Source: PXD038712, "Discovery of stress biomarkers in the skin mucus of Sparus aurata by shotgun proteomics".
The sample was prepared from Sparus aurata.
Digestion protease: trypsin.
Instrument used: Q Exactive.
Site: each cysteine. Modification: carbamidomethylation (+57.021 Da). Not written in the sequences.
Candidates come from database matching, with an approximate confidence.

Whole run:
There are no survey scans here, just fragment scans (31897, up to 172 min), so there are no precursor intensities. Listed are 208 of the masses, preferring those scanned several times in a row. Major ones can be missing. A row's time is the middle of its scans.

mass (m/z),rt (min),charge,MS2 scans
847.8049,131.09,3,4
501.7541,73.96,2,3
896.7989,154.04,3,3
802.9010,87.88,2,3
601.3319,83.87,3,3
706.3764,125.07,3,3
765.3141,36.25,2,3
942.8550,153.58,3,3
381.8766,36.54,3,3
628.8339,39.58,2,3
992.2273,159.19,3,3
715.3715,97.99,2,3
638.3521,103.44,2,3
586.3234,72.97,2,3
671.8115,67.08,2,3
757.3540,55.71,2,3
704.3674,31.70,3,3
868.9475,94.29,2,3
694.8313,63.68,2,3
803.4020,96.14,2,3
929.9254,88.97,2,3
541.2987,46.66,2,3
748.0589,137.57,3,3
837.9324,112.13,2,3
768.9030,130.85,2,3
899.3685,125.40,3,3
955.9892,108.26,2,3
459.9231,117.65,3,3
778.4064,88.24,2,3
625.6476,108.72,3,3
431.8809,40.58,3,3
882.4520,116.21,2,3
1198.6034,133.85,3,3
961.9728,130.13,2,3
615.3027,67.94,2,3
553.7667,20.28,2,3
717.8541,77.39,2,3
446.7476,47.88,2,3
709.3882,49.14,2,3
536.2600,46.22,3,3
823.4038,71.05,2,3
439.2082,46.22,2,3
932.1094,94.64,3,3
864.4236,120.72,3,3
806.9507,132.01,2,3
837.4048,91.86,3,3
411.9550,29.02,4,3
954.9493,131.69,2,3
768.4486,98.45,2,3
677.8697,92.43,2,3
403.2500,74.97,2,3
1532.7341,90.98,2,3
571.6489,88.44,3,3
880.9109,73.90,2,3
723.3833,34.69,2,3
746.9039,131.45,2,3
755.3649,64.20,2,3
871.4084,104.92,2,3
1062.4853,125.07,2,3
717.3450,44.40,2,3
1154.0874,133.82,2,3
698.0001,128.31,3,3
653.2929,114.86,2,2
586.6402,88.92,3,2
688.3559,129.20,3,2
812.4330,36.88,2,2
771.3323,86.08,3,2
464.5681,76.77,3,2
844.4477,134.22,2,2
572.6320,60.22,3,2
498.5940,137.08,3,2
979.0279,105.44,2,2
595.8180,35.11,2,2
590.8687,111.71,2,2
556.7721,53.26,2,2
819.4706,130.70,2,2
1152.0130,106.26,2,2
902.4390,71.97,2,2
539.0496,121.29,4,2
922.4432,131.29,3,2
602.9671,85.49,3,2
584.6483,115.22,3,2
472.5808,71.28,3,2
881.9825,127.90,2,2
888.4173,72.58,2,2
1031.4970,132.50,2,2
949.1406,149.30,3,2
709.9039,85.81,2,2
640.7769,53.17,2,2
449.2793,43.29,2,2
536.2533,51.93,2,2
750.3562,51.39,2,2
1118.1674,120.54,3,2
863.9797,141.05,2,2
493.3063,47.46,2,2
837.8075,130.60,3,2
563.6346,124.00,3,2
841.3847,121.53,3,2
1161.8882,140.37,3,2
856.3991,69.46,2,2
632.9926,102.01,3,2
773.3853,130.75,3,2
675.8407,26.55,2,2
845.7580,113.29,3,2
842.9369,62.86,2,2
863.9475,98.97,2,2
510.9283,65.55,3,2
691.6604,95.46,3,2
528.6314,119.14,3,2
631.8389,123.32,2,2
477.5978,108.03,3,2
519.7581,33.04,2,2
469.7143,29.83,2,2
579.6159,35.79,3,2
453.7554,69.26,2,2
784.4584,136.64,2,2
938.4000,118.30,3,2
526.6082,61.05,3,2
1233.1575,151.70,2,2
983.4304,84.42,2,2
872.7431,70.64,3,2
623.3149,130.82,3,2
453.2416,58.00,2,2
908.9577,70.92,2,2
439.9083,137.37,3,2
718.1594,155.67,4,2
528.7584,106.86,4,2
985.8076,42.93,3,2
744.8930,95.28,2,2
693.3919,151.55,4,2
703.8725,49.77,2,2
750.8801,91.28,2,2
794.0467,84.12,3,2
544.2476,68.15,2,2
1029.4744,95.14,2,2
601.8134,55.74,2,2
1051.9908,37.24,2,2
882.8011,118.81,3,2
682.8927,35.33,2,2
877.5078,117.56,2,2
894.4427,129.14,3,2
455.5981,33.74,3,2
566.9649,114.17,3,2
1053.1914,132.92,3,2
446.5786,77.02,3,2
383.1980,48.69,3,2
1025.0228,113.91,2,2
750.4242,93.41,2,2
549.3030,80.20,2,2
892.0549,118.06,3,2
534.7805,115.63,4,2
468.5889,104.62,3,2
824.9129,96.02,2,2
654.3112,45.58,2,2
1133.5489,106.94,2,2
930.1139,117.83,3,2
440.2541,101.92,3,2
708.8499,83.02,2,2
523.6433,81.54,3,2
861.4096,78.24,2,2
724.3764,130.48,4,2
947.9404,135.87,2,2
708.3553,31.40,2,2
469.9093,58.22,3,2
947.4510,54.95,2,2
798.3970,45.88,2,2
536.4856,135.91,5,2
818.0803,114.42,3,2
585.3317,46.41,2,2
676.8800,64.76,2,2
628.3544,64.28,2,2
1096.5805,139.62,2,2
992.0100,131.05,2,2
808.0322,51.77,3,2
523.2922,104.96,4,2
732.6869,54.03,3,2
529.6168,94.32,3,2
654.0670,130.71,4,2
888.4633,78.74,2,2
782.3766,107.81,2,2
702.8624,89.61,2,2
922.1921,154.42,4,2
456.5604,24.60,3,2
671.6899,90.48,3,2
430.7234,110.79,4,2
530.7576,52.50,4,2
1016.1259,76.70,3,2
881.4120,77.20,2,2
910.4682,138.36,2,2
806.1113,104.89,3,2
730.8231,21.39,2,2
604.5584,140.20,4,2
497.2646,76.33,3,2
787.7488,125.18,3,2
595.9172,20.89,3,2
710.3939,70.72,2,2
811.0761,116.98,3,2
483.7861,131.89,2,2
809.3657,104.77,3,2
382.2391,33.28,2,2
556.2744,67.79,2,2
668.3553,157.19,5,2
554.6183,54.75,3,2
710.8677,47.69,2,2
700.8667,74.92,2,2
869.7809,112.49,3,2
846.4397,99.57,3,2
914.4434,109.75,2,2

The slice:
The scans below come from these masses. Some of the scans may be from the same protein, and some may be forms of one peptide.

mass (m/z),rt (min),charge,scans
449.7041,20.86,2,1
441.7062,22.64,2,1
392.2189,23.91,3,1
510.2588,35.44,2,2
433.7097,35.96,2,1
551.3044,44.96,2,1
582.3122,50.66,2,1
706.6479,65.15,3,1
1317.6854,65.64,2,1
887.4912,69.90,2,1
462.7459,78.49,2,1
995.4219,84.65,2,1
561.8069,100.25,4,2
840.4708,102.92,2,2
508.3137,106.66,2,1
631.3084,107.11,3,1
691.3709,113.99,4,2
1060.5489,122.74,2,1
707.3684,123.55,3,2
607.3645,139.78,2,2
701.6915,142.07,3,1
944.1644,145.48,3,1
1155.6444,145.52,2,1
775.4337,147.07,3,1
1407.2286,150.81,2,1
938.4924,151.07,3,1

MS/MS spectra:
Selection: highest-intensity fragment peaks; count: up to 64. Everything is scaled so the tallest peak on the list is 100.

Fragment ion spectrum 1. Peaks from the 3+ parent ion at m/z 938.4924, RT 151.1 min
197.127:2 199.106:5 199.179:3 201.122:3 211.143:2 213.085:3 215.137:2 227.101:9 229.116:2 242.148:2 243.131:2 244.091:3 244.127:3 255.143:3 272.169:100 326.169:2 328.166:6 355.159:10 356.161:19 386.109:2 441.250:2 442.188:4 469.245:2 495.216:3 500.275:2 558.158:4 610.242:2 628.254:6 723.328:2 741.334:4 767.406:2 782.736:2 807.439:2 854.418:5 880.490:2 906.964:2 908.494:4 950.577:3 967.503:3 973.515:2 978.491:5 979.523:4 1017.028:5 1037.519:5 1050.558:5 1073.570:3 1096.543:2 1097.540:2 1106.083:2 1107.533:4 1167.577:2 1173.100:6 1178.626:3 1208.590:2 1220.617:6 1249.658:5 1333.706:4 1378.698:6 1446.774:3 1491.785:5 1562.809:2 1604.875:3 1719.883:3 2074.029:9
Matches:
1. (-17.03)-QMLLPEQSADLLLEAQAATGHIIDPR, probability 99%
Source protein: Desmoplakin b (LOC115591463, A0A671W225)
Fragment matches: y2 +PR (272.17), y4 +ID (500.28), y7 +GHI (807.44), y8 +T (908.49), y9 +A (979.52), y10 +A (1050.56), y11 +Q (1178.63), y12 +A (1249.66), y13 +E (1378.70), y14 +L (1491.79), y15 +L (1604.88), y22++ (1173.10), b3 +(-17.03)-QML (356.16), b4 +L (469.25), y2-NH3 (255.14), a3 (328.17), a4 (441.25), PE-CO internal (199.11), DL-CO internal (201.12), LP internal (211.14), DP internal (213.09), LE-CO internal (215.14), PE internal (227.10), DL internal (229.12), LE internal (243.13), AAT internal (244.13), IDP internal (326.17), PEQ internal (355.16), PEQS internal (442.19), PEQSAD internal (628.25)

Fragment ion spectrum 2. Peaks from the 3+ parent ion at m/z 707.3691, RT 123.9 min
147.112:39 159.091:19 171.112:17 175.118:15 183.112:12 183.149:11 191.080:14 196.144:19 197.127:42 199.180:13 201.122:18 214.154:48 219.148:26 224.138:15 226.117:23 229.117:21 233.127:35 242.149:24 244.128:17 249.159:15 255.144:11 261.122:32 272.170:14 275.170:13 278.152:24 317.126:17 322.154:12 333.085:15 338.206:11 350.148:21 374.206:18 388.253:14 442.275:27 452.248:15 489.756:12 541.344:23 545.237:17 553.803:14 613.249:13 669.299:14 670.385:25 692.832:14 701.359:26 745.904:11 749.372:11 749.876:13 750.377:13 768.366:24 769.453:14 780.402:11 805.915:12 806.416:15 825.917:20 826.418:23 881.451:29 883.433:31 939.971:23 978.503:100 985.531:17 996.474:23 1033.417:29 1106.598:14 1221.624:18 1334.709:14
Matches:
1. QLLDCGVLDKPTFNQLMK, probability 99%
Source protein: Desmoplakin b (LOC115591463, A0A671W225)
Fragment matches: y1 +K (147.11), y2 +M (278.15), y6 (780.40), y7 +T (881.45), y8 +P (978.50), y8++ (489.76), y9 +K (1106.60), y9++ (553.80), y10 +D (1221.62), y11 +L (1334.71), y13++ +GV (745.90), y14++ +C (825.92), y15++ +D (883.43), y16++ +L (939.97), b2 +QL (242.15), y2-NH3 (261.12), y3-NH3 (374.21), b2-H2O (224.14), b3-NH3 (338.21), b4-H2O (452.25), b6-H2O (669.30), b7-H2O (768.37), b9-H2O (996.47), a2 (214.15), prec-H2O+++ (701.36), LD-CO internal (201.12), LD internal (229.12), DK internal (244.13), CGV internal (317.13), DCG internal (333.09), y14++ iso1 (826.42)

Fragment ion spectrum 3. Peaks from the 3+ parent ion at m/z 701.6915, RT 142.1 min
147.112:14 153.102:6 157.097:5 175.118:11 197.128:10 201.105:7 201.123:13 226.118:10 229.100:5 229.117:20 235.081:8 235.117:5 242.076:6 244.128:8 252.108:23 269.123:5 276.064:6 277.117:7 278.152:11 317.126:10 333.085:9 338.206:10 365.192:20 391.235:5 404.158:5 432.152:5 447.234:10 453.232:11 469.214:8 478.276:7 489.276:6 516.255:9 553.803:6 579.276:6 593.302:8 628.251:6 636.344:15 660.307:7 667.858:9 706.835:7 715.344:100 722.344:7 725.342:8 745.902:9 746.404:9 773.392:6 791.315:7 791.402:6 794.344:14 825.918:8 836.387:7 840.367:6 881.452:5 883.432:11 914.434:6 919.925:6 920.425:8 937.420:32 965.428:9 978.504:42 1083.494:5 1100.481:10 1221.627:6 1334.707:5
Against scan 2, the neutral mass is about 17.03 Da lighter. Shared peaks include that scan's y7, y8, y9++, y10, y11, y13++, y14++ and y15++.
Matches:
1. (-17.03)-QLLDCGVLDKPTFNQLMK, probability 99%
Source protein: Desmoplakin b (LOC115591463, A0A671W225)
Fragment matches: y1 +K (147.11), y2 +M (278.15), y3 +L (391.24), y7 (881.45), y8 +P (978.50), y9++ +K (553.80), y10 +D (1221.63), y11 +L (1334.71), y11++ (667.86), y13++ +GV (745.90), y14++ +C (825.92), y15++ +D (883.43), b3 +(-17.03)-QLL (338.21), b4 +D (453.23), a2 (197.13), CGV internal (317.13), DCG internal (333.09), DCGV internal (432.15), y13++ iso1 (746.40)
Probable second peptide in the scan: NGPMGVAFEVYPDFMHYK/3 at m/z 701.32, with b3 (269.12), y3 (447.23), y5 (725.34), y6 (840.37), y7 (937.42), y8 (1100.48)

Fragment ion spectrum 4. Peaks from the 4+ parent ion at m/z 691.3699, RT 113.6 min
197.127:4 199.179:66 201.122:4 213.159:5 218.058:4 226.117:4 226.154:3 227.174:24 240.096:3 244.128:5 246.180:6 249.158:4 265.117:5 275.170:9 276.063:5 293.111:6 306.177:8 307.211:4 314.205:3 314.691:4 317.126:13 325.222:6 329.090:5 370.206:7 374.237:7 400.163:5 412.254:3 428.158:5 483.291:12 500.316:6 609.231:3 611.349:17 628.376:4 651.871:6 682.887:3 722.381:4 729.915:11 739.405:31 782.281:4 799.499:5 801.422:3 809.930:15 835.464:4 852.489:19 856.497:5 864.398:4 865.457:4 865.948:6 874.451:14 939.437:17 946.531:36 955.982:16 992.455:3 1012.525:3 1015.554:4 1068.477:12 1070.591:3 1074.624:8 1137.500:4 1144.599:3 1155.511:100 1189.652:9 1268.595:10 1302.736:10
Matches:
1. KPVSAQQLYECGVLDKPTFNQLVK, probability 99%
Source protein: Desmoplakin b (LOC115591463, A0A671W225)
Fragment matches: y2 +VK (246.18), y8 (946.53), y9 +K (1074.62), y10 +D (1189.65), y11 +L (1302.74), y11++ (651.87), y13++ +GV (729.92), y14++ +C (809.93), y15++ +E (874.45), y16++ +Y (955.98), y17++ +L (1012.53), b2 +KP (226.15), b3 +V (325.22), b4 +S (412.25), b5 +A (483.29), b6 +Q (611.35), b6++ (306.18), b7 +Q (739.41), b7++ (370.21), b8 +L (852.49), b9 +Y (1015.55), b10 +E (1144.60), y14-NH3++ (801.42), b3-H2O (307.21), b7-NH3 (722.38), b8-NH3 (835.46), PV internal (197.13), VL internal (213.16), CG internal (218.06), DK internal (244.13), YE-CO internal (265.12), YE internal (293.11), CGV internal (317.13)

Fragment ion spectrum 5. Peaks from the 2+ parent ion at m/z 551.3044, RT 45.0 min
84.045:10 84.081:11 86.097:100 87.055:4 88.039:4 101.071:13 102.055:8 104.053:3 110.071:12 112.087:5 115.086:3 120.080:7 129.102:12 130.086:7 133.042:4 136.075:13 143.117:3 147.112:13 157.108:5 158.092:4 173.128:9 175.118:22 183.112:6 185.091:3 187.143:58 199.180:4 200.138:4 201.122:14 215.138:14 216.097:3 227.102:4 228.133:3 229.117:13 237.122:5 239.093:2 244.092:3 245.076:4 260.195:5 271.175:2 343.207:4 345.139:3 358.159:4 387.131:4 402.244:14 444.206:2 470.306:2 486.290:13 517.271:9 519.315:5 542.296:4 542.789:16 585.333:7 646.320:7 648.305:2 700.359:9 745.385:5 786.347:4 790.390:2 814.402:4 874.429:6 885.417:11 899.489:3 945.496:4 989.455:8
Matches:
1. RSLLDDNLR, probability 99%
Source protein: Desmoplakin b (LOC115591463, A0A671W225)
Fragment matches: y1 +R (175.12), y3 +NL (402.24), y4 +D (517.27), y6 +LD (745.39), y8 +SL (945.50), b4 (470.31), b5 +D (585.33), b6 +D (700.36), b7 +N (814.40), y1-H2O (157.11), y1-NH3 (158.09), y2-NH3 (271.18), prec-H2O++ (542.30), prec-NH3++ (542.79), immonium L/I (86.10), immonium N (87.06), immonium D (88.04), immonium R-NH3 (112.09)

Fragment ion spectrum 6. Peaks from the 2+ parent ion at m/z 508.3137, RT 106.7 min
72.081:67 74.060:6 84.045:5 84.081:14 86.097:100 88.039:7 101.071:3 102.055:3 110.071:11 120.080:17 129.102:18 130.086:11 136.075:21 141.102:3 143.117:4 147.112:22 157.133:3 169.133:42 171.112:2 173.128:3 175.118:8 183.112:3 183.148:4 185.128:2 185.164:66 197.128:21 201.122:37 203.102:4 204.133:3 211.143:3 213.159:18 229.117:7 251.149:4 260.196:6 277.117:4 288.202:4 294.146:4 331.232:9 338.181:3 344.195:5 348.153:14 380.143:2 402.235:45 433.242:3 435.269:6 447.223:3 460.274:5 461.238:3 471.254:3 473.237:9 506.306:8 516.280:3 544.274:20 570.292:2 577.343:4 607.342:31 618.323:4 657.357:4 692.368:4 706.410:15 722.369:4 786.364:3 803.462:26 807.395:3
Matches:
1. VLPVFEAIK, probability 99%
Source protein: Desmoplakin b (LOC115591463, A0A671W225)
Fragment matches: y1 +K (147.11), y2 +I (260.20), y3 +A (331.23), y4 +E (460.27), y5 +F (607.34), y6 +V (706.41), y7 +P (803.46), y7++ (402.24), b2 +VL (213.16), y1-H2O (129.10), y1-NH3 (130.09), a2 (185.16), AI-CO internal (157.13), PV-CO internal (169.13), LP-CO internal (183.15), AI internal (185.13), PV internal (197.13), LP internal (211.14), FE internal (277.12), PVF internal (344.20), FEA internal (348.15), VFEA internal (447.22), FEAI internal (461.24), PVFE internal (473.24), PVFEA internal (544.27), PVFEAI internal (657.36), immonium V (72.08), immonium E-H2O (84.05), immonium K-NH3 (84.08), immonium L/I (86.10), immonium E (102.06), immonium F (120.08)

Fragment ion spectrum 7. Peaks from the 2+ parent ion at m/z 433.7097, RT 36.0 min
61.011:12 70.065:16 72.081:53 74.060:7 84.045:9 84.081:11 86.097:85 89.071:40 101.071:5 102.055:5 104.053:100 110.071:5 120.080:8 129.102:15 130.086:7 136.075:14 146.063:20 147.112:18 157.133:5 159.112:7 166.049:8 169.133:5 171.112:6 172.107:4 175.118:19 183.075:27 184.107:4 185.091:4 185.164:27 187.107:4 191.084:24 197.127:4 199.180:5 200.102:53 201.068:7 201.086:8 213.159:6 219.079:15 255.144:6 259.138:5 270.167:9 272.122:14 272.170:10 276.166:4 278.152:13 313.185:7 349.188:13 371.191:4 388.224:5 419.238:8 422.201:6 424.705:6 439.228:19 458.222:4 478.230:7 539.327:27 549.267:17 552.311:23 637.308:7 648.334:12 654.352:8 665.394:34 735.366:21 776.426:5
Matches:
1. MSVAEAMK, probability 99%
Source protein: Desmoplakin b (LOC115591463, A0A671W225)
Fragment matches: y1 +K (147.11), y2 +M (278.15), y3 +A (349.19), y4 +E (478.23), y5 +A (549.27), y6 +V (648.33), y7 +S (735.37), b2 +MS (219.08), y1-H2O (129.10), y1-NH3 (130.09), b2-H2O (201.07), a2 (191.08), prec-H2O++ (424.71), AEA internal (272.12), VAEA internal (371.19), immonium V (72.08), immonium E-H2O (84.05), immonium K-NH3 (84.08), immonium E (102.06), immonium M (104.05)

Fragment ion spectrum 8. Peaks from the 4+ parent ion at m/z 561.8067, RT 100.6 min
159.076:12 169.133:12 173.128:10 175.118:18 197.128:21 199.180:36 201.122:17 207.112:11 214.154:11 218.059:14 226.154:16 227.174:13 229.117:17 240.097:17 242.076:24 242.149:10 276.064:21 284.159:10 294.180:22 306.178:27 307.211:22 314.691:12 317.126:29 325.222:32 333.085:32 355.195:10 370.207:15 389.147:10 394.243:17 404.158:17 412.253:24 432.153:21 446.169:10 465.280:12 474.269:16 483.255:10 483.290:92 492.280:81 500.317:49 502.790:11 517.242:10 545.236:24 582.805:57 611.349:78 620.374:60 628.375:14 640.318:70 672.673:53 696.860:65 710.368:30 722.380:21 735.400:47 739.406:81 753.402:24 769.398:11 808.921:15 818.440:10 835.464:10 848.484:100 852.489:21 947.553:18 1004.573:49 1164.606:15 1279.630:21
Matches:
1. KPVSAQQLLDCGVLDKPTFK, probability 99%
Source protein: Desmoplakin b (LOC115591463, A0A671W225)
Fragment matches: y2 +FK (294.18), y4 +PT (492.28), y5 +K (620.37), y6 +D (735.40), y7 +L (848.48), y8 +V (947.55), y9 +G (1004.57), y9++ (502.79), y10 +C (1164.61), y10++ (582.81), y11 +D (1279.63), y11++ (640.32), y12++ +L (696.86), y13++ +L (753.40), b2 +KP (226.15), b3 +V (325.22), b4 +S (412.25), b5 +A (483.29), b5++ (242.15), b6 +Q (611.35), b6++ (306.18), b7 +Q (739.41), b7++ (370.21), b8 +L (852.49), y4-H2O (474.27), y14-NH3++ (808.92), b3-H2O (307.21), b4-H2O (394.24), b5-H2O (465.28), b7-NH3 (722.38), b8-NH3 (835.46), SA internal (159.08), PV-CO internal (169.13), PV internal (197.13), LL-CO internal (199.18), LD-CO internal (201.12), CG internal (218.06), LL internal (227.17), LD internal (229.12), DC internal (276.06), PVS internal (284.16), CGV internal (317.13), DCG internal (333.09), PVSA internal (355.20), LDC internal (389.15), DCGV internal (432.15), LDCG internal (446.17), PVSAQ internal (483.26)

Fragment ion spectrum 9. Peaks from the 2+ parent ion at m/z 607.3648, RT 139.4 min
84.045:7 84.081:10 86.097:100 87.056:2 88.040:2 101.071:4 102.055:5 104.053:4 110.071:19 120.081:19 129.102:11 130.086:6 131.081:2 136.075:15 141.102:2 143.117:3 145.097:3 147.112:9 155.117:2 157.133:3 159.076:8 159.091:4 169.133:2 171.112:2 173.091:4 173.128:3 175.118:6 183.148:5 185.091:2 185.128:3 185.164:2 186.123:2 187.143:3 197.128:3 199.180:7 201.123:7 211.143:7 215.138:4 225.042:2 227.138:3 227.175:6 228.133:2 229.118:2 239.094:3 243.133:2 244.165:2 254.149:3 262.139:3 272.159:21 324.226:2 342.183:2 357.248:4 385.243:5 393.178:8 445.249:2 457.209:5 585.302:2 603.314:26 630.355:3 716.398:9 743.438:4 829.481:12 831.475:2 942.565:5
Matches:
1. TGLILLPIMDK, probability 99%
Source protein: Desmoplakin b (LOC115591463, A0A671W225)
Fragment matches: y1 +K (147.11), y2 +D (262.14), y3 +M (393.18), y5 +PI (603.31), y6 +L (716.40), y7 +L (829.48), y8 +I (942.57), b2 +TG (159.08), b3 +L (272.16), b4 +I (385.24), y1-H2O (129.10), y1-NH3 (130.09), y5-H2O (585.30), b3-H2O (254.15), a2 (131.08), a3 (244.17), a4 (357.25), GL-CO internal (143.12), GL internal (171.11), LP-CO internal (183.15), LI-CO internal (199.18), LP internal (211.14), LI internal (227.18), LLP internal (324.23), PIM internal (342.18), PIMD internal (457.21), immonium K-NH3 (84.08), immonium L/I (86.10), immonium D (88.04), immonium M (104.05)

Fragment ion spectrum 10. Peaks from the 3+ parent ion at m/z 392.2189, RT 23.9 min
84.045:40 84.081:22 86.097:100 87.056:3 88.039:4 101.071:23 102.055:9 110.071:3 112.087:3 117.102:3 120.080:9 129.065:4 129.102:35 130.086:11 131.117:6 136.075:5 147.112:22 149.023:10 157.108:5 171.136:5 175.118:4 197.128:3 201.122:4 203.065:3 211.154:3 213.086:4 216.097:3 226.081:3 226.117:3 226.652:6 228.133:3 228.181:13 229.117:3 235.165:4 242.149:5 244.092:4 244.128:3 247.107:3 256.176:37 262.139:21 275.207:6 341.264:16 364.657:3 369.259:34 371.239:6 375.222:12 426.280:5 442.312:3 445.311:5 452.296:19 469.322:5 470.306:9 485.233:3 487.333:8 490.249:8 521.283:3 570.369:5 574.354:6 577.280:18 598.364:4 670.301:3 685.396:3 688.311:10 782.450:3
Matches:
1. RVITQSDLDK, probability 99%
Source protein: Desmoplakin b (LOC115591463, A0A671W225)
Fragment matches: y1 +K (147.11), y2 +D (262.14), y3 +L (375.22), y4 +D (490.25), y5 +S (577.28), b2 +RV (256.18), b3 +I (369.26), b4 +T (470.31), b5 +Q (598.36), b6 +S (685.40), y1-H2O (129.10), y1-NH3 (130.09), y2-H2O (244.13), y6-NH3 (688.31), b2-NH3++ (120.08), b4-H2O (452.30), b4-H2O++ (226.65), a2 (228.18), a3 (341.26), a4 (442.31), a5 (570.37), DL-CO internal (201.12), SD internal (203.07), QS internal (216.10), DL internal (229.12), immonium Q-NH3 (84.05), immonium K-NH3 (84.08), immonium L/I (86.10), immonium D (88.04), immonium Q (101.07), immonium R-NH3 (112.09)

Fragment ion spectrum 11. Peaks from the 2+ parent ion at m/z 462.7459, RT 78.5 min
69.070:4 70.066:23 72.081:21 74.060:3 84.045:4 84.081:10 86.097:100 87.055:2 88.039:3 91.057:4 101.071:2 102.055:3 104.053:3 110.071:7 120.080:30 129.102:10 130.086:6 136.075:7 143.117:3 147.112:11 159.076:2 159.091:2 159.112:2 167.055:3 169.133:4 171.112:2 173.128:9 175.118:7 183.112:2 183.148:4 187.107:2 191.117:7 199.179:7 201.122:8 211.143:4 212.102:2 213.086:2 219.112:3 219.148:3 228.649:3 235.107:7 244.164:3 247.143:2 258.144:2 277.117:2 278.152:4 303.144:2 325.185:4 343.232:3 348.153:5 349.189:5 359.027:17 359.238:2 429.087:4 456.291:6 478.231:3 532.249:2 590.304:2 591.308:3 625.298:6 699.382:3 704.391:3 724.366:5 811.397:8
Matches:
1. ISVFEAMK, probability 50%
2. LSVFEAMK, probability 50%
The I/L forms fit the peaks equally well.
Source protein: Desmoplakin b (LOC115591463, A0A671W225)
Fragment matches, assuming the first: y1 +K (147.11), y2 +M (278.15), y3 +A (349.19), y4 +E (478.23), y5 +F (625.30), y6 +V (724.37), y7 +S (811.40), b2 +IS (201.12), y1-H2O (129.10), y1-NH3 (130.09), b2-H2O (183.11), a2 (173.13), SV-CO internal (159.11), SV internal (187.11), VF-CO internal (219.15), VF internal (247.14), FE internal (277.12), FEA internal (348.15), immonium V (72.08), immonium E-H2O (84.05), immonium K-NH3 (84.08), immonium L/I (86.10), immonium E (102.06), immonium M (104.05), immonium F (120.08)

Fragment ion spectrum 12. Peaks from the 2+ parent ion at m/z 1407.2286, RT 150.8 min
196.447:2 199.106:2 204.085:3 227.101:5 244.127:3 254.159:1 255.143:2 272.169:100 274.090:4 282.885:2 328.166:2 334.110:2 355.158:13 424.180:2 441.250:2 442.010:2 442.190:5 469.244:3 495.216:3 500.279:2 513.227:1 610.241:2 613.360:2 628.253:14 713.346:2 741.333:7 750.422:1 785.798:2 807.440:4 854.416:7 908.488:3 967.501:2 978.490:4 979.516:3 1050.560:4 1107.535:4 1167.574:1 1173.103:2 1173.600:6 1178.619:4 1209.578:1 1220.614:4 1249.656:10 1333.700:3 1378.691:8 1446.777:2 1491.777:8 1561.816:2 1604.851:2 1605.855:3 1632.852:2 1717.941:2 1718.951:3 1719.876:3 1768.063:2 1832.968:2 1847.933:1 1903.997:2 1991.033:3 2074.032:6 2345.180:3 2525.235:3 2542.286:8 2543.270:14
Same neutral mass as scan 1, in a different charge state and at about the same time. The peaks in common include scan 1's y9, y10, y11, y12, y13, y14, y15 and y22++.
Matches:
1. (-17.03)-QMLLPEQSADLLLEAQAATGHIIDPR, probability 99%
Source protein: Desmoplakin b (LOC115591463, A0A671W225)
Fragment matches: y2 +PR (272.17), y4 +ID (500.28), y5 +I (613.36), y6 +H (750.42), y7 +G (807.44), y8 +T (908.49), y9 +A (979.52), y10 +A (1050.56), y11 +Q (1178.62), y12 +A (1249.66), y13 +E (1378.69), y14 +L (1491.78), y15 +L (1604.85), y16 +L (1717.94), y17 +D (1832.97), y18 +A (1904.00), y19 +S (1991.03), y22 +PEQ (2345.18), y22++ (1173.10), b4 (469.24), b11 (1209.58), b24 (2542.29), y2-H2O (254.16), y2-NH3 (255.14), b24-NH3 (2525.24), a3 (328.17), a4 (441.25), PE-CO internal (199.11), PE internal (227.10), AAT internal (244.13), PEQ internal (355.16), PEQS internal (442.19), PEQSA internal (513.23), PEQSAD internal (628.25), y22++ iso1 (1173.60), y15 iso1 (1605.86), y16 iso1 (1718.95), b24 iso1 (2543.27)

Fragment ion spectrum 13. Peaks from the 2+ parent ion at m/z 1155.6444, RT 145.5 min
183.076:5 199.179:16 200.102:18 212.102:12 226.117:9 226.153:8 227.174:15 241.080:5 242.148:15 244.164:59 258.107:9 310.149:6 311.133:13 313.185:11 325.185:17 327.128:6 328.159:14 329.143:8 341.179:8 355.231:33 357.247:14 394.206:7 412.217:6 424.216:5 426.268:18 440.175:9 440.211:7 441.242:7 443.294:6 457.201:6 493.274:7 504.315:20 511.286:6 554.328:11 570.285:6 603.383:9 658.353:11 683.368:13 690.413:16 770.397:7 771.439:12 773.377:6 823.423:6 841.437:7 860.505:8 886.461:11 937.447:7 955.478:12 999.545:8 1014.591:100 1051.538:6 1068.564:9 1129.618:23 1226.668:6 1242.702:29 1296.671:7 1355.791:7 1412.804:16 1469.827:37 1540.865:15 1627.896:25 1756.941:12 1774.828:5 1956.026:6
Matches:
1. LLQAQESAGGILDPNLSVFLPK, probability 99%
Source protein: Desmoplakin b (LOC115591463, A0A671W225)
Fragment matches: y2 +PK (244.16), y3 +L (357.25), y4 +F (504.32), y5 +V (603.38), y6 +S (690.41), y9 +PNL (1014.59), y10 +D (1129.62), y11 +L (1242.70), y12 +I (1355.79), y13 +G (1412.80), y14 +G (1469.83), y15 +A (1540.87), y16 +S (1627.90), y17 +E (1756.94), y19 +AQ (1956.03), b2 +LL (227.17), b3 +Q (355.23), b4 +A (426.27), b5 +Q (554.33), b6 +E (683.37), b7 +S (770.40), b8 +A (841.44), b10 +GG (955.48), b11 +I (1068.56), b13 +LD (1296.67), y2-H2O (226.15), b8-H2O (823.42), b11-NH3 (1051.54), a2 (199.18), QA internal (200.10), PN internal (212.10), LQ internal (242.15), QE internal (258.11), AQE-H2O internal (311.13), LQA internal (313.19), PNL internal (325.19), DPN internal (327.13), QAQ internal (328.16), AQE internal (329.14), PNLS internal (412.22), LDPN internal (440.21), LQAQ internal (441.24), QAQE internal (457.20), PNLSV internal (511.29), PNLSVF internal (658.35)

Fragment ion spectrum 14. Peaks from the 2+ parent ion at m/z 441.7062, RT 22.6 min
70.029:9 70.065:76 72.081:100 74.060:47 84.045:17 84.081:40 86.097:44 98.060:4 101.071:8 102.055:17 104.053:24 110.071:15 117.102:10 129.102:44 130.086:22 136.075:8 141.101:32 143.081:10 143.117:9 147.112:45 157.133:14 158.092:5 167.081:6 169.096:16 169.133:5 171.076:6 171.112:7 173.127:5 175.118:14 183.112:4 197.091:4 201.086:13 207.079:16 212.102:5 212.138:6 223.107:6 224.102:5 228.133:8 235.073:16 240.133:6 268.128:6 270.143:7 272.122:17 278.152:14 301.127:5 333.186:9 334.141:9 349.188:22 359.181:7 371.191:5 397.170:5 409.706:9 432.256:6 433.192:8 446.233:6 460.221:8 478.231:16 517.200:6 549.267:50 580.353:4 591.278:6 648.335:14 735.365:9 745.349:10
Relative to scan 7, this peptide measures about 15.99 Da heavier. The peaks in common include scan 7's y1, y2, y3, y4, y5, y6 and y7. Shifted by that mass: scan 7's b2 to 235.07.
Matches:
1. M(+15.99)SVAEAMK, probability 99%
Source protein: Desmoplakin b (LOC115591463, A0A671W225)
Fragment matches: y1 +K (147.11), y2 +M (278.15), y3 +A (349.19), y4 +E (478.23), y5 +A (549.27), y6 +V (648.34), y7 +S (735.37), b2 +M(+15.99)S (235.07), b3 +V (334.14), y1-H2O (129.10), y1-NH3 (130.09), y4-H2O (460.22), y7-H2O++ (359.18), b2-CH4SO (171.08), b3-CH4SO (270.14), a2 (207.08), prec-CH4SO++ (409.71), prec-NH3++ (433.19), AEA internal (272.12), VAEA internal (371.19), immonium V (72.08), immonium E-H2O (84.05), immonium K-NH3 (84.08), immonium E (102.06), immonium M (104.05)

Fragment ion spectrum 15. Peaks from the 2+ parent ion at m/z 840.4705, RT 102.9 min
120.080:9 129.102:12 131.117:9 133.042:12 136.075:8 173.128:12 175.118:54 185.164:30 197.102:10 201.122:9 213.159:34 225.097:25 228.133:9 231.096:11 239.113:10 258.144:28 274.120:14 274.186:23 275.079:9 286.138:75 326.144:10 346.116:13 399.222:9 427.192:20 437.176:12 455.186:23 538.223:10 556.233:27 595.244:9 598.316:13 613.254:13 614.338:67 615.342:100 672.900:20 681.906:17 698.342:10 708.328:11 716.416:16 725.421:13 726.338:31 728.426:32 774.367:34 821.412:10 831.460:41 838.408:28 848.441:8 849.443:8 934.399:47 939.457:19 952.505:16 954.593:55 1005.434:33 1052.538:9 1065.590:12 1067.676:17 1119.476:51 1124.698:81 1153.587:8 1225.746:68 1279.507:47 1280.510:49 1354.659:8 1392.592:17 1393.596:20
Matches:
1. TESHTGLILLPITER, probability 99%
Source protein: Desmoplakin b (LOC115591463, A0A671W225)
Fragment matches: y1 +R (175.12), y5 (615.34), y6 +L (728.43), y8 +IL (954.59), y9 +L (1067.68), y10 +G (1124.70), y11 +T (1225.75), y12++ +H (681.91), y13++ +S (725.42), b2 +TE (231.10), b4 +SH (455.19), b5 +T (556.23), b6 +G (613.25), b7 +L (726.34), b9 +IL (952.51), b10 +L (1065.59), y5-NH3 (598.32), y12-H2O++ (672.90), y13-H2O++ (716.42), b4-H2O (437.18), b5-H2O (538.22), b6-H2O (595.24), b7-H2O (708.33), b8-H2O (821.41), a4 (427.19), a7 (698.34), prec-H2O++ (831.46), SH-CO internal (197.10), SH internal (225.10), HT internal (239.11), SHT internal (326.14)
Probable second peptide in the scan: DGILCNACCPGWVR/2 at m/z 839.37, with y2 (274.19), b3 (286.14), b4 (399.22), y5 (614.34), y6 (774.37), y7 (934.40), y8 (1005.43), y9 (1119.48), y10 (1279.51), y11 (1392.59)

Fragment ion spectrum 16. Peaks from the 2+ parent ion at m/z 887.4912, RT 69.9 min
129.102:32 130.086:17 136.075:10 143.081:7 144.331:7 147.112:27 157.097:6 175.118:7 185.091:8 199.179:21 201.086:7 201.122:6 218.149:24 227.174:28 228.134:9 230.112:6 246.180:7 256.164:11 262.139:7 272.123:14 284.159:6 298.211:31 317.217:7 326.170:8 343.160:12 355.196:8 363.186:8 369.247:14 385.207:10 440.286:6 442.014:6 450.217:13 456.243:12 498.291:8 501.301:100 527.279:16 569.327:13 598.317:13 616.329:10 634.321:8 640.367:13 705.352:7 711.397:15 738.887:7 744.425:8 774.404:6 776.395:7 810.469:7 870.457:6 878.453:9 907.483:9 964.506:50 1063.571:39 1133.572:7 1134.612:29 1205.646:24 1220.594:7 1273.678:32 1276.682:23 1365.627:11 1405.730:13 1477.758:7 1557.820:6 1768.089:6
Matches:
1. LLAAEAAAVGYKDPSVAK, probability 99%
Source protein: Desmoplakin b (LOC115591463, A0A671W225)
Fragment matches: y1 +K (147.11), y2 +A (218.15), y3 +V (317.22), y5 +PS (501.30), y6 +D (616.33), y7 +K (744.43), y8 +Y (907.48), y9 +G (964.51), y10 +V (1063.57), y11 +A (1134.61), y12 +A (1205.65), y13 +A (1276.68), y14 +E (1405.73), y15++ +A (738.89), y16++ +A (774.40), b2 +LL (227.17), b3 +A (298.21), b4 +A (369.25), b5 +E (498.29), b6 +A (569.33), b7 +A (640.37), b8 +A (711.40), b9 +V (810.47), b13 (1273.68), y1-H2O (129.10), y1-NH3 (130.09), y2-NH3 (201.12), y6-H2O (598.32), a2 (199.18), AA internal (143.08), VG internal (157.10), PS internal (185.09), AE internal (201.09), AVG internal (228.13), LAA internal (256.16), AAE internal (272.12), PSV internal (284.16), AAEA internal (343.16), PSVA internal (355.20), LAAE internal (385.21), immonium Y (136.08)

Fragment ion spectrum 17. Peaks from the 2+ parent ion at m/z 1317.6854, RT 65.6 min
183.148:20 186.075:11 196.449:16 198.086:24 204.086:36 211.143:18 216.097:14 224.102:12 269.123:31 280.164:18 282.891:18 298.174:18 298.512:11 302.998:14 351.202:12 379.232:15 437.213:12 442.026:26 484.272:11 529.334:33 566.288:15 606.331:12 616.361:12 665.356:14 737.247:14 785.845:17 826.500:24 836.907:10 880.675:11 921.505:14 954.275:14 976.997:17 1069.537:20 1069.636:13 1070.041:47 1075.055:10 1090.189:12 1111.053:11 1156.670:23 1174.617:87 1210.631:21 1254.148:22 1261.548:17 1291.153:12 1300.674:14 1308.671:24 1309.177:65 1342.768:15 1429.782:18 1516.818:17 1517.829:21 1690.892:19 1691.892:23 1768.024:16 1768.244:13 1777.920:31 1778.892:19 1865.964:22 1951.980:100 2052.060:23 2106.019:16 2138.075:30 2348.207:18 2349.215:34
Matches:
1. GASAPLSVSSSSSSSSVSSRPLSPTLAK, probability 99%
Source protein: Desmoplakin b (LOC115591463, A0A671W225)
Fragment matches: y5 (529.33), y6 +S (616.36), y8 +PL (826.50), y10 +SR (1069.64), y11 +S (1156.67), y13 +SV (1342.77), y14 +S (1429.78), y15 +S (1516.82), y17 +SS (1690.89), y18 +S (1777.92), y20 +SS (1951.98), y22 +SV (2138.08), y22++ (1069.54), y24 +PL (2348.21), y24++ (1174.62), b3 +GAS (216.10), b23 (2106.02), b3-H2O (198.09), b4-H2O (269.12), b7-H2O (566.29), b8-H2O (665.36), prec-H2O++ (1308.67), prec-NH3++ (1309.18), PL-CO internal (183.15), PL internal (211.14), PLS-H2O internal (280.16), PLS internal (298.17), PLSVS internal (484.27), y22++ iso1 (1070.04), y15 iso1 (1517.83), y17 iso1 (1691.89), y24 iso1 (2349.22)

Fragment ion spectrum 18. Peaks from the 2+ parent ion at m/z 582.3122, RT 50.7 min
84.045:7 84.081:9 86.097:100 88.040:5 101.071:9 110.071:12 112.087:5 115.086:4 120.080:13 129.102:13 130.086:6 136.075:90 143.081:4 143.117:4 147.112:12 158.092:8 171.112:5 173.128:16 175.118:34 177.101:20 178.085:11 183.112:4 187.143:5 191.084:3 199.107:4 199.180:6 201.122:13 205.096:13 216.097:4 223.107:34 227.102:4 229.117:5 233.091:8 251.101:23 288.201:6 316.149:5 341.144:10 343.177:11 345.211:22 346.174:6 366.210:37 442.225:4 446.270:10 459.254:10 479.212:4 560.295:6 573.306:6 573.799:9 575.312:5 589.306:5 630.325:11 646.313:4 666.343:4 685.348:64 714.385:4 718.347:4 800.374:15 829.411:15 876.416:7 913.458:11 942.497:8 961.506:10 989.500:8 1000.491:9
Matches:
1. GFIDRETGLR, probability 99%
Source protein: Desmoplakin b (LOC115591463, A0A671W225)
Fragment matches: y1 +R (175.12), y2 +L (288.20), y4 +TG (446.27), y5 +E (575.31), y6++ +R (366.21), b2 +GF (205.10), b5 +IDR (589.31), b6 +E (718.35), b8 +TG (876.42), b9 +L (989.50), y1-NH3 (158.09), y6-NH3 (714.39), y7-NH3 (829.41), y8-NH3 (942.50), a2 (177.10), a9 (961.51), prec-H2O++ (573.31), prec-NH3++ (573.80), immonium E-H2O (84.05), immonium L/I (86.10), immonium D (88.04), immonium R-NH3 (112.09), immonium F (120.08)

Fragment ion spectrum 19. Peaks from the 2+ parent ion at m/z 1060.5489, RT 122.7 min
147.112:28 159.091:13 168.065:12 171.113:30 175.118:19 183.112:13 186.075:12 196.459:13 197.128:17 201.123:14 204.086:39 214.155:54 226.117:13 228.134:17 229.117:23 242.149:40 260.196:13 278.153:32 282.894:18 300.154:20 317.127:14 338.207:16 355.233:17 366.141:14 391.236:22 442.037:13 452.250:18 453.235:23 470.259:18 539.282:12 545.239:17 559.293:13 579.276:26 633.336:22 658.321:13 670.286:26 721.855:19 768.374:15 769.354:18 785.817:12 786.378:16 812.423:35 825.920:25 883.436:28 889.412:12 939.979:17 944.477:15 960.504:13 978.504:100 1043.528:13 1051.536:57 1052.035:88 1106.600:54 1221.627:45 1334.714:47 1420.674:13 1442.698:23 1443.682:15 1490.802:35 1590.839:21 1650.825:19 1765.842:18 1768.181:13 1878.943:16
The same neutral mass as scan 2, at another charge. The peaks in common include that scan's y2, y8, y9, y10, y11, y14++, y15++ and y16++.
Matches:
1. QLLDCGVLDKPTFNQLMK, probability 99%
Source protein: Desmoplakin b (LOC115591463, A0A671W225)
Fragment matches: y1 +K (147.11), y2 +M (278.15), y3 +L (391.24), y5 +NQ (633.34), y8 +PTF (978.50), y9 +K (1106.60), y10 +D (1221.63), y11 +L (1334.71), y13 +GV (1490.80), y14 +C (1650.83), y14++ (825.92), y15 +D (1765.84), y15++ (883.44), y16 +L (1878.94), y16++ (939.98), b2 +QL (242.15), b3 +L (355.23), b4 +D (470.26), b7 +CGV (786.38), b3-NH3 (338.21), b4-H2O (452.25), b4-NH3 (453.24), b6-NH3 (670.29), b7-H2O (768.37), b7-NH3 (769.35), a2 (214.16), prec-H2O++ (1051.54), prec-NH3++ (1052.04), LD-CO internal (201.12), LD internal (229.12), CGV internal (317.13)

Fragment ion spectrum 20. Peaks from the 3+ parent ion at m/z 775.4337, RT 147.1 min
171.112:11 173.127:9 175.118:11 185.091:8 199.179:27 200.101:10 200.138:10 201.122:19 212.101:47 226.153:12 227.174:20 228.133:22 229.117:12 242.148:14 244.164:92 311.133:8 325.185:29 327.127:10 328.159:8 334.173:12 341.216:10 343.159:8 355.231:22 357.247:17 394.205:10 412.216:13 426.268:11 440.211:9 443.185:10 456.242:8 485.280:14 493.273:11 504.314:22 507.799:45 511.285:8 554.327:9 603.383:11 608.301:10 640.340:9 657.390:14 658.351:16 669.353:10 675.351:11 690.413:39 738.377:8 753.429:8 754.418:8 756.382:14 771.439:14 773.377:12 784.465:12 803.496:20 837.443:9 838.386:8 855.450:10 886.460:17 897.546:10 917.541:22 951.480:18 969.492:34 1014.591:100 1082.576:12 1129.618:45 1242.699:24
Matches:
1. LLQAQDSVGGILDPNLSVFLPK, probability 99%
Source protein: Desmoplakin b (LOC115591463, A0A671W225)
Fragment matches: y2 +PK (244.16), y3 +L (357.25), y4 +F (504.31), y5 +V (603.38), y6 +S (690.41), y7 +L (803.50), y8 +N (917.54), y9 +P (1014.59), y9++ (507.80), y10 +D (1129.62), y11 +L (1242.70), b2 +LL (227.17), b3 +Q (355.23), b4 +A (426.27), b5 +Q (554.33), b6 +D (669.35), b7 +S (756.38), b8 +V (855.45), b10 +GG (969.49), b11 +I (1082.58), y2-H2O (226.15), b7-H2O (738.38), b8-H2O (837.44), b10-H2O (951.48), a2 (199.18), GI internal (171.11), LS-CO internal (173.13), QA internal (200.10), NL-CO internal (200.14), LS internal (201.12), PN internal (212.10), NL internal (228.13), LD internal (229.12), LQ internal (242.15), PNL internal (325.19), DPN internal (327.13), QAQ internal (328.16), SVF internal (334.17), GGIL internal (341.22), PNLS internal (412.22), LDPN internal (440.21), QAQD internal (443.19), PNLSV internal (511.29), PNLSVF internal (658.35)

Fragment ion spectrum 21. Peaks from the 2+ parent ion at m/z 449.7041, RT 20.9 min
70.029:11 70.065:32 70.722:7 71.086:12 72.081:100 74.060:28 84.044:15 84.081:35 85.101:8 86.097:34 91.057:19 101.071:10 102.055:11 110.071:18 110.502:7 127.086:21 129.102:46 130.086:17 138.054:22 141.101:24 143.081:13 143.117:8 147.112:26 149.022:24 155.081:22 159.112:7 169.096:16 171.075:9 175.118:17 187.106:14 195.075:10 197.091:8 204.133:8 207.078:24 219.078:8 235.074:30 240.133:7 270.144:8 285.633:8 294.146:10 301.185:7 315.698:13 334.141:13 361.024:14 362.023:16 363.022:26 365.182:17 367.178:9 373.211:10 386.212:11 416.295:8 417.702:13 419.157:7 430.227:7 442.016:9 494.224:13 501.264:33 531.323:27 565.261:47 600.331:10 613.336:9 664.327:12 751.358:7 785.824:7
Compared with scan 14, this peptide measures about 16.00 Da heavier. Shared peaks include that scan's b2, b3 and y1. Shifted by that mass: that scan's y2 to 294.15, y3 to 365.18, y4 to 494.22, y5 to 565.26, y6 to 664.33.
Matches:
1. M(+15.99)SVAEAM(+15.99)K, probability 99%
Source protein: Desmoplakin b (LOC115591463, A0A671W225)
Fragment matches: y1 +K (147.11), y2 +M(+15.99) (294.15), y3 +A (365.18), y4 +E (494.22), y5 +A (565.26), y6 +V (664.33), y7 +S (751.36), b2 +M(+15.99)S (235.07), b3 +V (334.14), y1-H2O (129.10), y1-NH3 (130.09), y3-CH4SO (301.19), y4-CH4SO (430.23), y5-CH4SO (501.26), y6-CH4SO (600.33), y7-H2O++ (367.18), b2-CH4SO (171.08), b3-CH4SO (270.14), a2 (207.08), prec-CH4SO++ (417.70), AEAM(+15.99) internal (419.16), immonium V (72.08), immonium E-H2O (84.04), immonium K-NH3 (84.08), immonium E (102.06)

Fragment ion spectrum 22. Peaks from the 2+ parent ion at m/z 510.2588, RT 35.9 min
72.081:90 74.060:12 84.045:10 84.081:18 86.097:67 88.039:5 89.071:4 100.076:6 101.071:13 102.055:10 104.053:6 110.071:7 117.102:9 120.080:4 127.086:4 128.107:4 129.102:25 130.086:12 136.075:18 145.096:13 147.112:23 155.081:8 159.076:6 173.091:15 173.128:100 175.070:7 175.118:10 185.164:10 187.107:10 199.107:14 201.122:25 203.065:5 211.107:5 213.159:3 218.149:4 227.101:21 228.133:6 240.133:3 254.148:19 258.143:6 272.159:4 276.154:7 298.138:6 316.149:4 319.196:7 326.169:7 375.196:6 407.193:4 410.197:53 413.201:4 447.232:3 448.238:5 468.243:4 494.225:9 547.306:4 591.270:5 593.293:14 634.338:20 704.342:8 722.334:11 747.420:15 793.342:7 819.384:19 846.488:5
Matches:
1. TVPEVSMEK, probability 99%
Source protein: Desmoplakin b (LOC115591463, A0A671W225)
Fragment matches: y1 +K (147.11), y2 +E (276.15), y3 +M (407.19), y4 +S (494.23), y5 +V (593.29), y6 +E (722.33), y7 +P (819.38), y7++ (410.20), b2 +TV (201.12), y1-H2O (129.10), y1-NH3 (130.09), y2-H2O (258.14), a1 (74.06), a2 (173.13), VS internal (187.11), PE-CO internal (199.11), PE internal (227.10), EVS-H2O internal (298.14), EVS internal (316.15), VPE internal (326.17), PEVS internal (413.20), immonium V (72.08), immonium E-H2O (84.05), immonium K-NH3 (84.08), immonium E (102.06), immonium M (104.05)

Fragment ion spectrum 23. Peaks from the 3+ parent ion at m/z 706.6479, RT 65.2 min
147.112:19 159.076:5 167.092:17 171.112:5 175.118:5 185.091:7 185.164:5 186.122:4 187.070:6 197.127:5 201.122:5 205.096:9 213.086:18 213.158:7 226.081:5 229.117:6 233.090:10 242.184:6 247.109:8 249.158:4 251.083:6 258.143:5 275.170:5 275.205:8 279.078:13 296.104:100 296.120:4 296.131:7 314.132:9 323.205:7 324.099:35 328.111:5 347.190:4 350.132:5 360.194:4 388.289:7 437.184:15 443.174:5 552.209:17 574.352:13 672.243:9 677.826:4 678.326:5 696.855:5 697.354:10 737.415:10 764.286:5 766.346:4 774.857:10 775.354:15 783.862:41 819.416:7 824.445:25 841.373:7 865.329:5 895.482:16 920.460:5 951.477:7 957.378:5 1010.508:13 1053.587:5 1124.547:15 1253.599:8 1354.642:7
Matches:
1. CYLDPDTENDASYGELKK, probability 99%
Source protein: Desmoplakin b (LOC115591463, A0A671W225)
Fragment matches: y1 +K (147.11), y2 +K (275.21), y3 +L (388.29), y5 +GE (574.35), y6 +Y (737.42), y7 +S (824.45), y8 +A (895.48), y9 +D (1010.51), y10 +N (1124.55), y11 +E (1253.60), y12 +T (1354.64), y12++ (677.83), y14++ +PD (783.86), y15++ +D (841.37), b2 +CY (324.10), b3 +L (437.18), b4 +D (552.21), b6 +PD (764.29), b7 +T (865.33), y14-H2O++ (774.86), y14-NH3++ (775.35), a2 (296.10), AS internal (159.08), DP-CO internal (185.09), DA internal (187.07), LD-CO internal (201.12), DP internal (213.09), LD internal (229.12), LK internal (242.18), PDT-H2O internal (296.12), PDT internal (314.13), DPD internal (328.11), YGE internal (350.13), PDTE internal (443.17), PDTEND internal (672.24), y12++ iso1 (678.33)

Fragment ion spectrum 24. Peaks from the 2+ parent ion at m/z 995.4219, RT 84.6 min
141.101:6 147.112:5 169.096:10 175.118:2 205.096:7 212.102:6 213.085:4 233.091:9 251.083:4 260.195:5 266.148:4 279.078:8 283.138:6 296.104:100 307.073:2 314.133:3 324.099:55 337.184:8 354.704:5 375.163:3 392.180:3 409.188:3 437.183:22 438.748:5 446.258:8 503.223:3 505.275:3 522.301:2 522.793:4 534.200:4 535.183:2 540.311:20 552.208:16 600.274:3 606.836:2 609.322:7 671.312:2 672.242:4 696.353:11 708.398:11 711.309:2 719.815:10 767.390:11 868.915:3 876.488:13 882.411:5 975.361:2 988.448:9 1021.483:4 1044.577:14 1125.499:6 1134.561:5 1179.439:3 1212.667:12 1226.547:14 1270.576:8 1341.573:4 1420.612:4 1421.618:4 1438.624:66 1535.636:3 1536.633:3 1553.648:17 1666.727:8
Against scan 23, this peptide measures about 128.09 Da lighter. Recurring here: that scan's b2, b3, b4 and y1. Shifted by that mass: scan 23's y3 to 260.20 (y2 here), y5 to 446.26 (y4 here), y6 to 609.32 (y5 here), y7 to 696.35 (y6 here), y8 to 767.39 (y7 here).
Matches:
1. CYLDPDTENDASYGELK, probability 99%
Source protein: Desmoplakin b (LOC115591463, A0A671W225)
Fragment matches: y1 +K (147.11), y2 +L (260.20), y4 +GE (446.26), y5 +Y (609.32), y6 +S (696.35), y7 +A (767.39), y8 +D (882.41), y10 +EN (1125.50), y11 +T (1226.55), y12 +D (1341.57), y13 +P (1438.62), y13++ (719.82), y14 +D (1553.65), y15 +L (1666.73), b2 +CY (324.10), b3 +L (437.18), b4 +D (552.21), y13-H2O (1420.61), y13-NH3++ (711.31), y14-H2O (1535.64), y14-NH3 (1536.63), b4-H2O (534.20), a2 (296.10), a3 (409.19), DP internal (213.09), PDT internal (314.13), YLD internal (392.18), PDTEND internal (672.24), y13-H2O iso1 (1421.62)
Probable second peptide in the scan: GPQPGYAGPYPGQPNYGAPAPAPAPAPPAQK/3 at m/z 995.50, with b3 (283.14), y5 (540.31), b6 (600.27), b7 (671.31), y7 (708.40), y9 (876.49), b10 (988.45), y11 (1044.58), y13 (1212.67), b13 (1270.58)

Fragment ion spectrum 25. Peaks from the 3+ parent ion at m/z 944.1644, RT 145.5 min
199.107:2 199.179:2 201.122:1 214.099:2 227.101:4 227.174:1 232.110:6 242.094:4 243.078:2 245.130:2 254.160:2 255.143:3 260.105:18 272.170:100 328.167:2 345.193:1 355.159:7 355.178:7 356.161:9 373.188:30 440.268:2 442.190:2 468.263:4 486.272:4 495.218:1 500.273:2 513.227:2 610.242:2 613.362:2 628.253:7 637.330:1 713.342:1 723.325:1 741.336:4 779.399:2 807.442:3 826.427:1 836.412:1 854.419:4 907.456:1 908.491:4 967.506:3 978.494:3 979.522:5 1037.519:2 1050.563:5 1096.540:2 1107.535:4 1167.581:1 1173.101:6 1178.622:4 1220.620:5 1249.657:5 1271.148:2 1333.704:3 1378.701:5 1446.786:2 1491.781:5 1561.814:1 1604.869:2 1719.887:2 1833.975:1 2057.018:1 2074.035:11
Relative to scan 1, the neutral mass is about 17.02 Da heavier. Shared peaks include scan 1's y9, y10, y11, y12, y13, y14, y15 and y22++. Moved by the same mass: that scan's b4 to 486.27.
Matches:
1. QMLLPEQSADLLLEAQAATGHIIDPR, probability 99%
Source protein: Desmoplakin b (LOC115591463, A0A671W225)
Fragment matches: y2 +PR (272.17), y5 +IID (613.36), y7 +GH (807.44), y8 +T (908.49), y9 +A (979.52), y10 +A (1050.56), y11 +Q (1178.62), y12 +A (1249.66), y13 +E (1378.70), y14 +L (1491.78), y15 +L (1604.87), y22++ (1173.10), b2 +QM (260.11), b3 +L (373.19), b4 +L (486.27), y2-H2O (254.16), y2-NH3 (255.14), b2-H2O (242.09), b2-NH3 (243.08), b3-H2O (355.18), b3-NH3 (356.16), b4-H2O (468.26), b24-H2O++ (1271.15), a2 (232.11), a3 (345.19), PE-CO internal (199.11), LL-CO internal (199.18), PE internal (227.10), LL internal (227.17), ML internal (245.13), PEQ internal (355.16), PEQS internal (442.19), PEQSA internal (513.23), PEQSAD internal (628.25)

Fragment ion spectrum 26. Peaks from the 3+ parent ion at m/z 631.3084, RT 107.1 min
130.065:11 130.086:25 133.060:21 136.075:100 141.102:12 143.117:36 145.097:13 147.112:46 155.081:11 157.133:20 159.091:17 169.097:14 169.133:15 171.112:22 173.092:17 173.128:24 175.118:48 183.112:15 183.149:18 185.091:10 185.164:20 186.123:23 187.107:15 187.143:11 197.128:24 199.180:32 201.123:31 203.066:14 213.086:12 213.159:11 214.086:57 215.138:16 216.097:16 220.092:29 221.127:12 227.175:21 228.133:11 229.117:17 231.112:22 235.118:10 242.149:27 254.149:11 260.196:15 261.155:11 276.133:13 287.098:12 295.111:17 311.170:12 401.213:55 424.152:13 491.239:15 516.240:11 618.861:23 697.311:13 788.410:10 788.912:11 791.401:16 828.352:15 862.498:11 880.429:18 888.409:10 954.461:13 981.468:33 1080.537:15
Matches:
1. FM(+15.99)EFQLVTGGLHDPER, probability 90%
Source protein: Desmoplakin b (LOC115591463, A0A671W225)
Fragment matches: y1 +R (175.12), y3 +PE (401.21), y4 +D (516.24), y8 (880.43), y9 +T (981.47), y9++ (491.24), y10 +V (1080.54), b2 +FM(+15.99) (295.11), b3 +E (424.15), b2-CH4SO (231.11)
Probable second peptide in the scan: HPVSLEQYLMEGSYNK/3 at m/z 632.30, with y1 (147.11), b2 (235.12), y2 (261.16), y6 (697.31), b7 (791.40), y7 (828.35), b8 (954.46)

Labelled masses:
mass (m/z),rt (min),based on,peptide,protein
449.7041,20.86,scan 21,M(+15.99)SVAEAM(+15.99)K,Desmoplakin b (A0A671W225)
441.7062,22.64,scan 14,M(+15.99)SVAEAMK,Desmoplakin b (A0A671W225)
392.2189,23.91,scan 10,RVITQSDLDK,Desmoplakin b (A0A671W225)
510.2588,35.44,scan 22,TVPEVSMEK,Desmoplakin b (A0A671W225)
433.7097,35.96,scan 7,MSVAEAMK,Desmoplakin b (A0A671W225)
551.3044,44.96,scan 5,RSLLDDNLR,Desmoplakin b (A0A671W225)
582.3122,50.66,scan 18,GFIDRETGLR,Desmoplakin b (A0A671W225)
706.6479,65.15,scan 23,CYLDPDTENDASYGELKK,Desmoplakin b (A0A671W225)
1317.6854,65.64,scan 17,GASAPLSVSSSSSSSSVSSRPLSPTLAK,Desmoplakin b (A0A671W225)
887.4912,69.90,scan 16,LLAAEAAAVGYKDPSVAK,Desmoplakin b (A0A671W225)
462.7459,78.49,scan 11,ISVFEAMK (I or L uncertain),Desmoplakin b (A0A671W225)
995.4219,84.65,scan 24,CYLDPDTENDASYGELK,Desmoplakin b (A0A671W225)
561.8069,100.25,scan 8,KPVSAQQLLDCGVLDKPTFK,Desmoplakin b (A0A671W225)
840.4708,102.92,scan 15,TESHTGLILLPITER,Desmoplakin b (A0A671W225)
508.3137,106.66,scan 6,VLPVFEAIK,Desmoplakin b (A0A671W225)
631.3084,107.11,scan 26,FM(+15.99)EFQLVTGGLHDPER,Desmoplakin b (A0A671W225)
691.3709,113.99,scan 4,KPVSAQQLYECGVLDKPTFNQLVK,Desmoplakin b (A0A671W225)
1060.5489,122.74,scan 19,QLLDCGVLDKPTFNQLMK,Desmoplakin b (A0A671W225)
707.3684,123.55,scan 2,QLLDCGVLDKPTFNQLMK,Desmoplakin b (A0A671W225)
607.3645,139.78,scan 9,TGLILLPIMDK,Desmoplakin b (A0A671W225)
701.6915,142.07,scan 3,(-17.03)-QLLDCGVLDKPTFNQLMK,Desmoplakin b (A0A671W225)
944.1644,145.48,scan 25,QMLLPEQSADLLLEAQAATGHIIDPR,Desmoplakin b (A0A671W225)
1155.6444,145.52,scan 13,LLQAQESAGGILDPNLSVFLPK,Desmoplakin b (A0A671W225)
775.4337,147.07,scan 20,LLQAQDSVGGILDPNLSVFLPK,Desmoplakin b (A0A671W225)
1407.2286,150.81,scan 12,(-17.03)-QMLLPEQSADLLLEAQAATGHIIDPR,Desmoplakin b (A0A671W225)
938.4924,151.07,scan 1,(-17.03)-QMLLPEQSADLLLEAQAATGHIIDPR,Desmoplakin b (A0A671W225)

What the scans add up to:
- Scans 1, 2, 3, 4, 5, 6, 7, 8, 9, 10, 11, 12, 13, 14, 15, 16, 17, 18, 19, 20, 21, 22, 23, 24, 25 and 26: 20 peptides of Desmoplakin b (LOC115591463, A0A671W225). These scans cover residues 1819-1836, 1857-1878, 2081-2088, 2198-2215, 2333-2364, 2435-2458, 2462-2470, 2566-2574, 3116-3133, 3164-3183, 3380-3394, 3471-3496, 3585-3593, 4113-4123, 4210-4219, 4346-4373, 4511-4518 and 4530-4545 of its 4676 residues.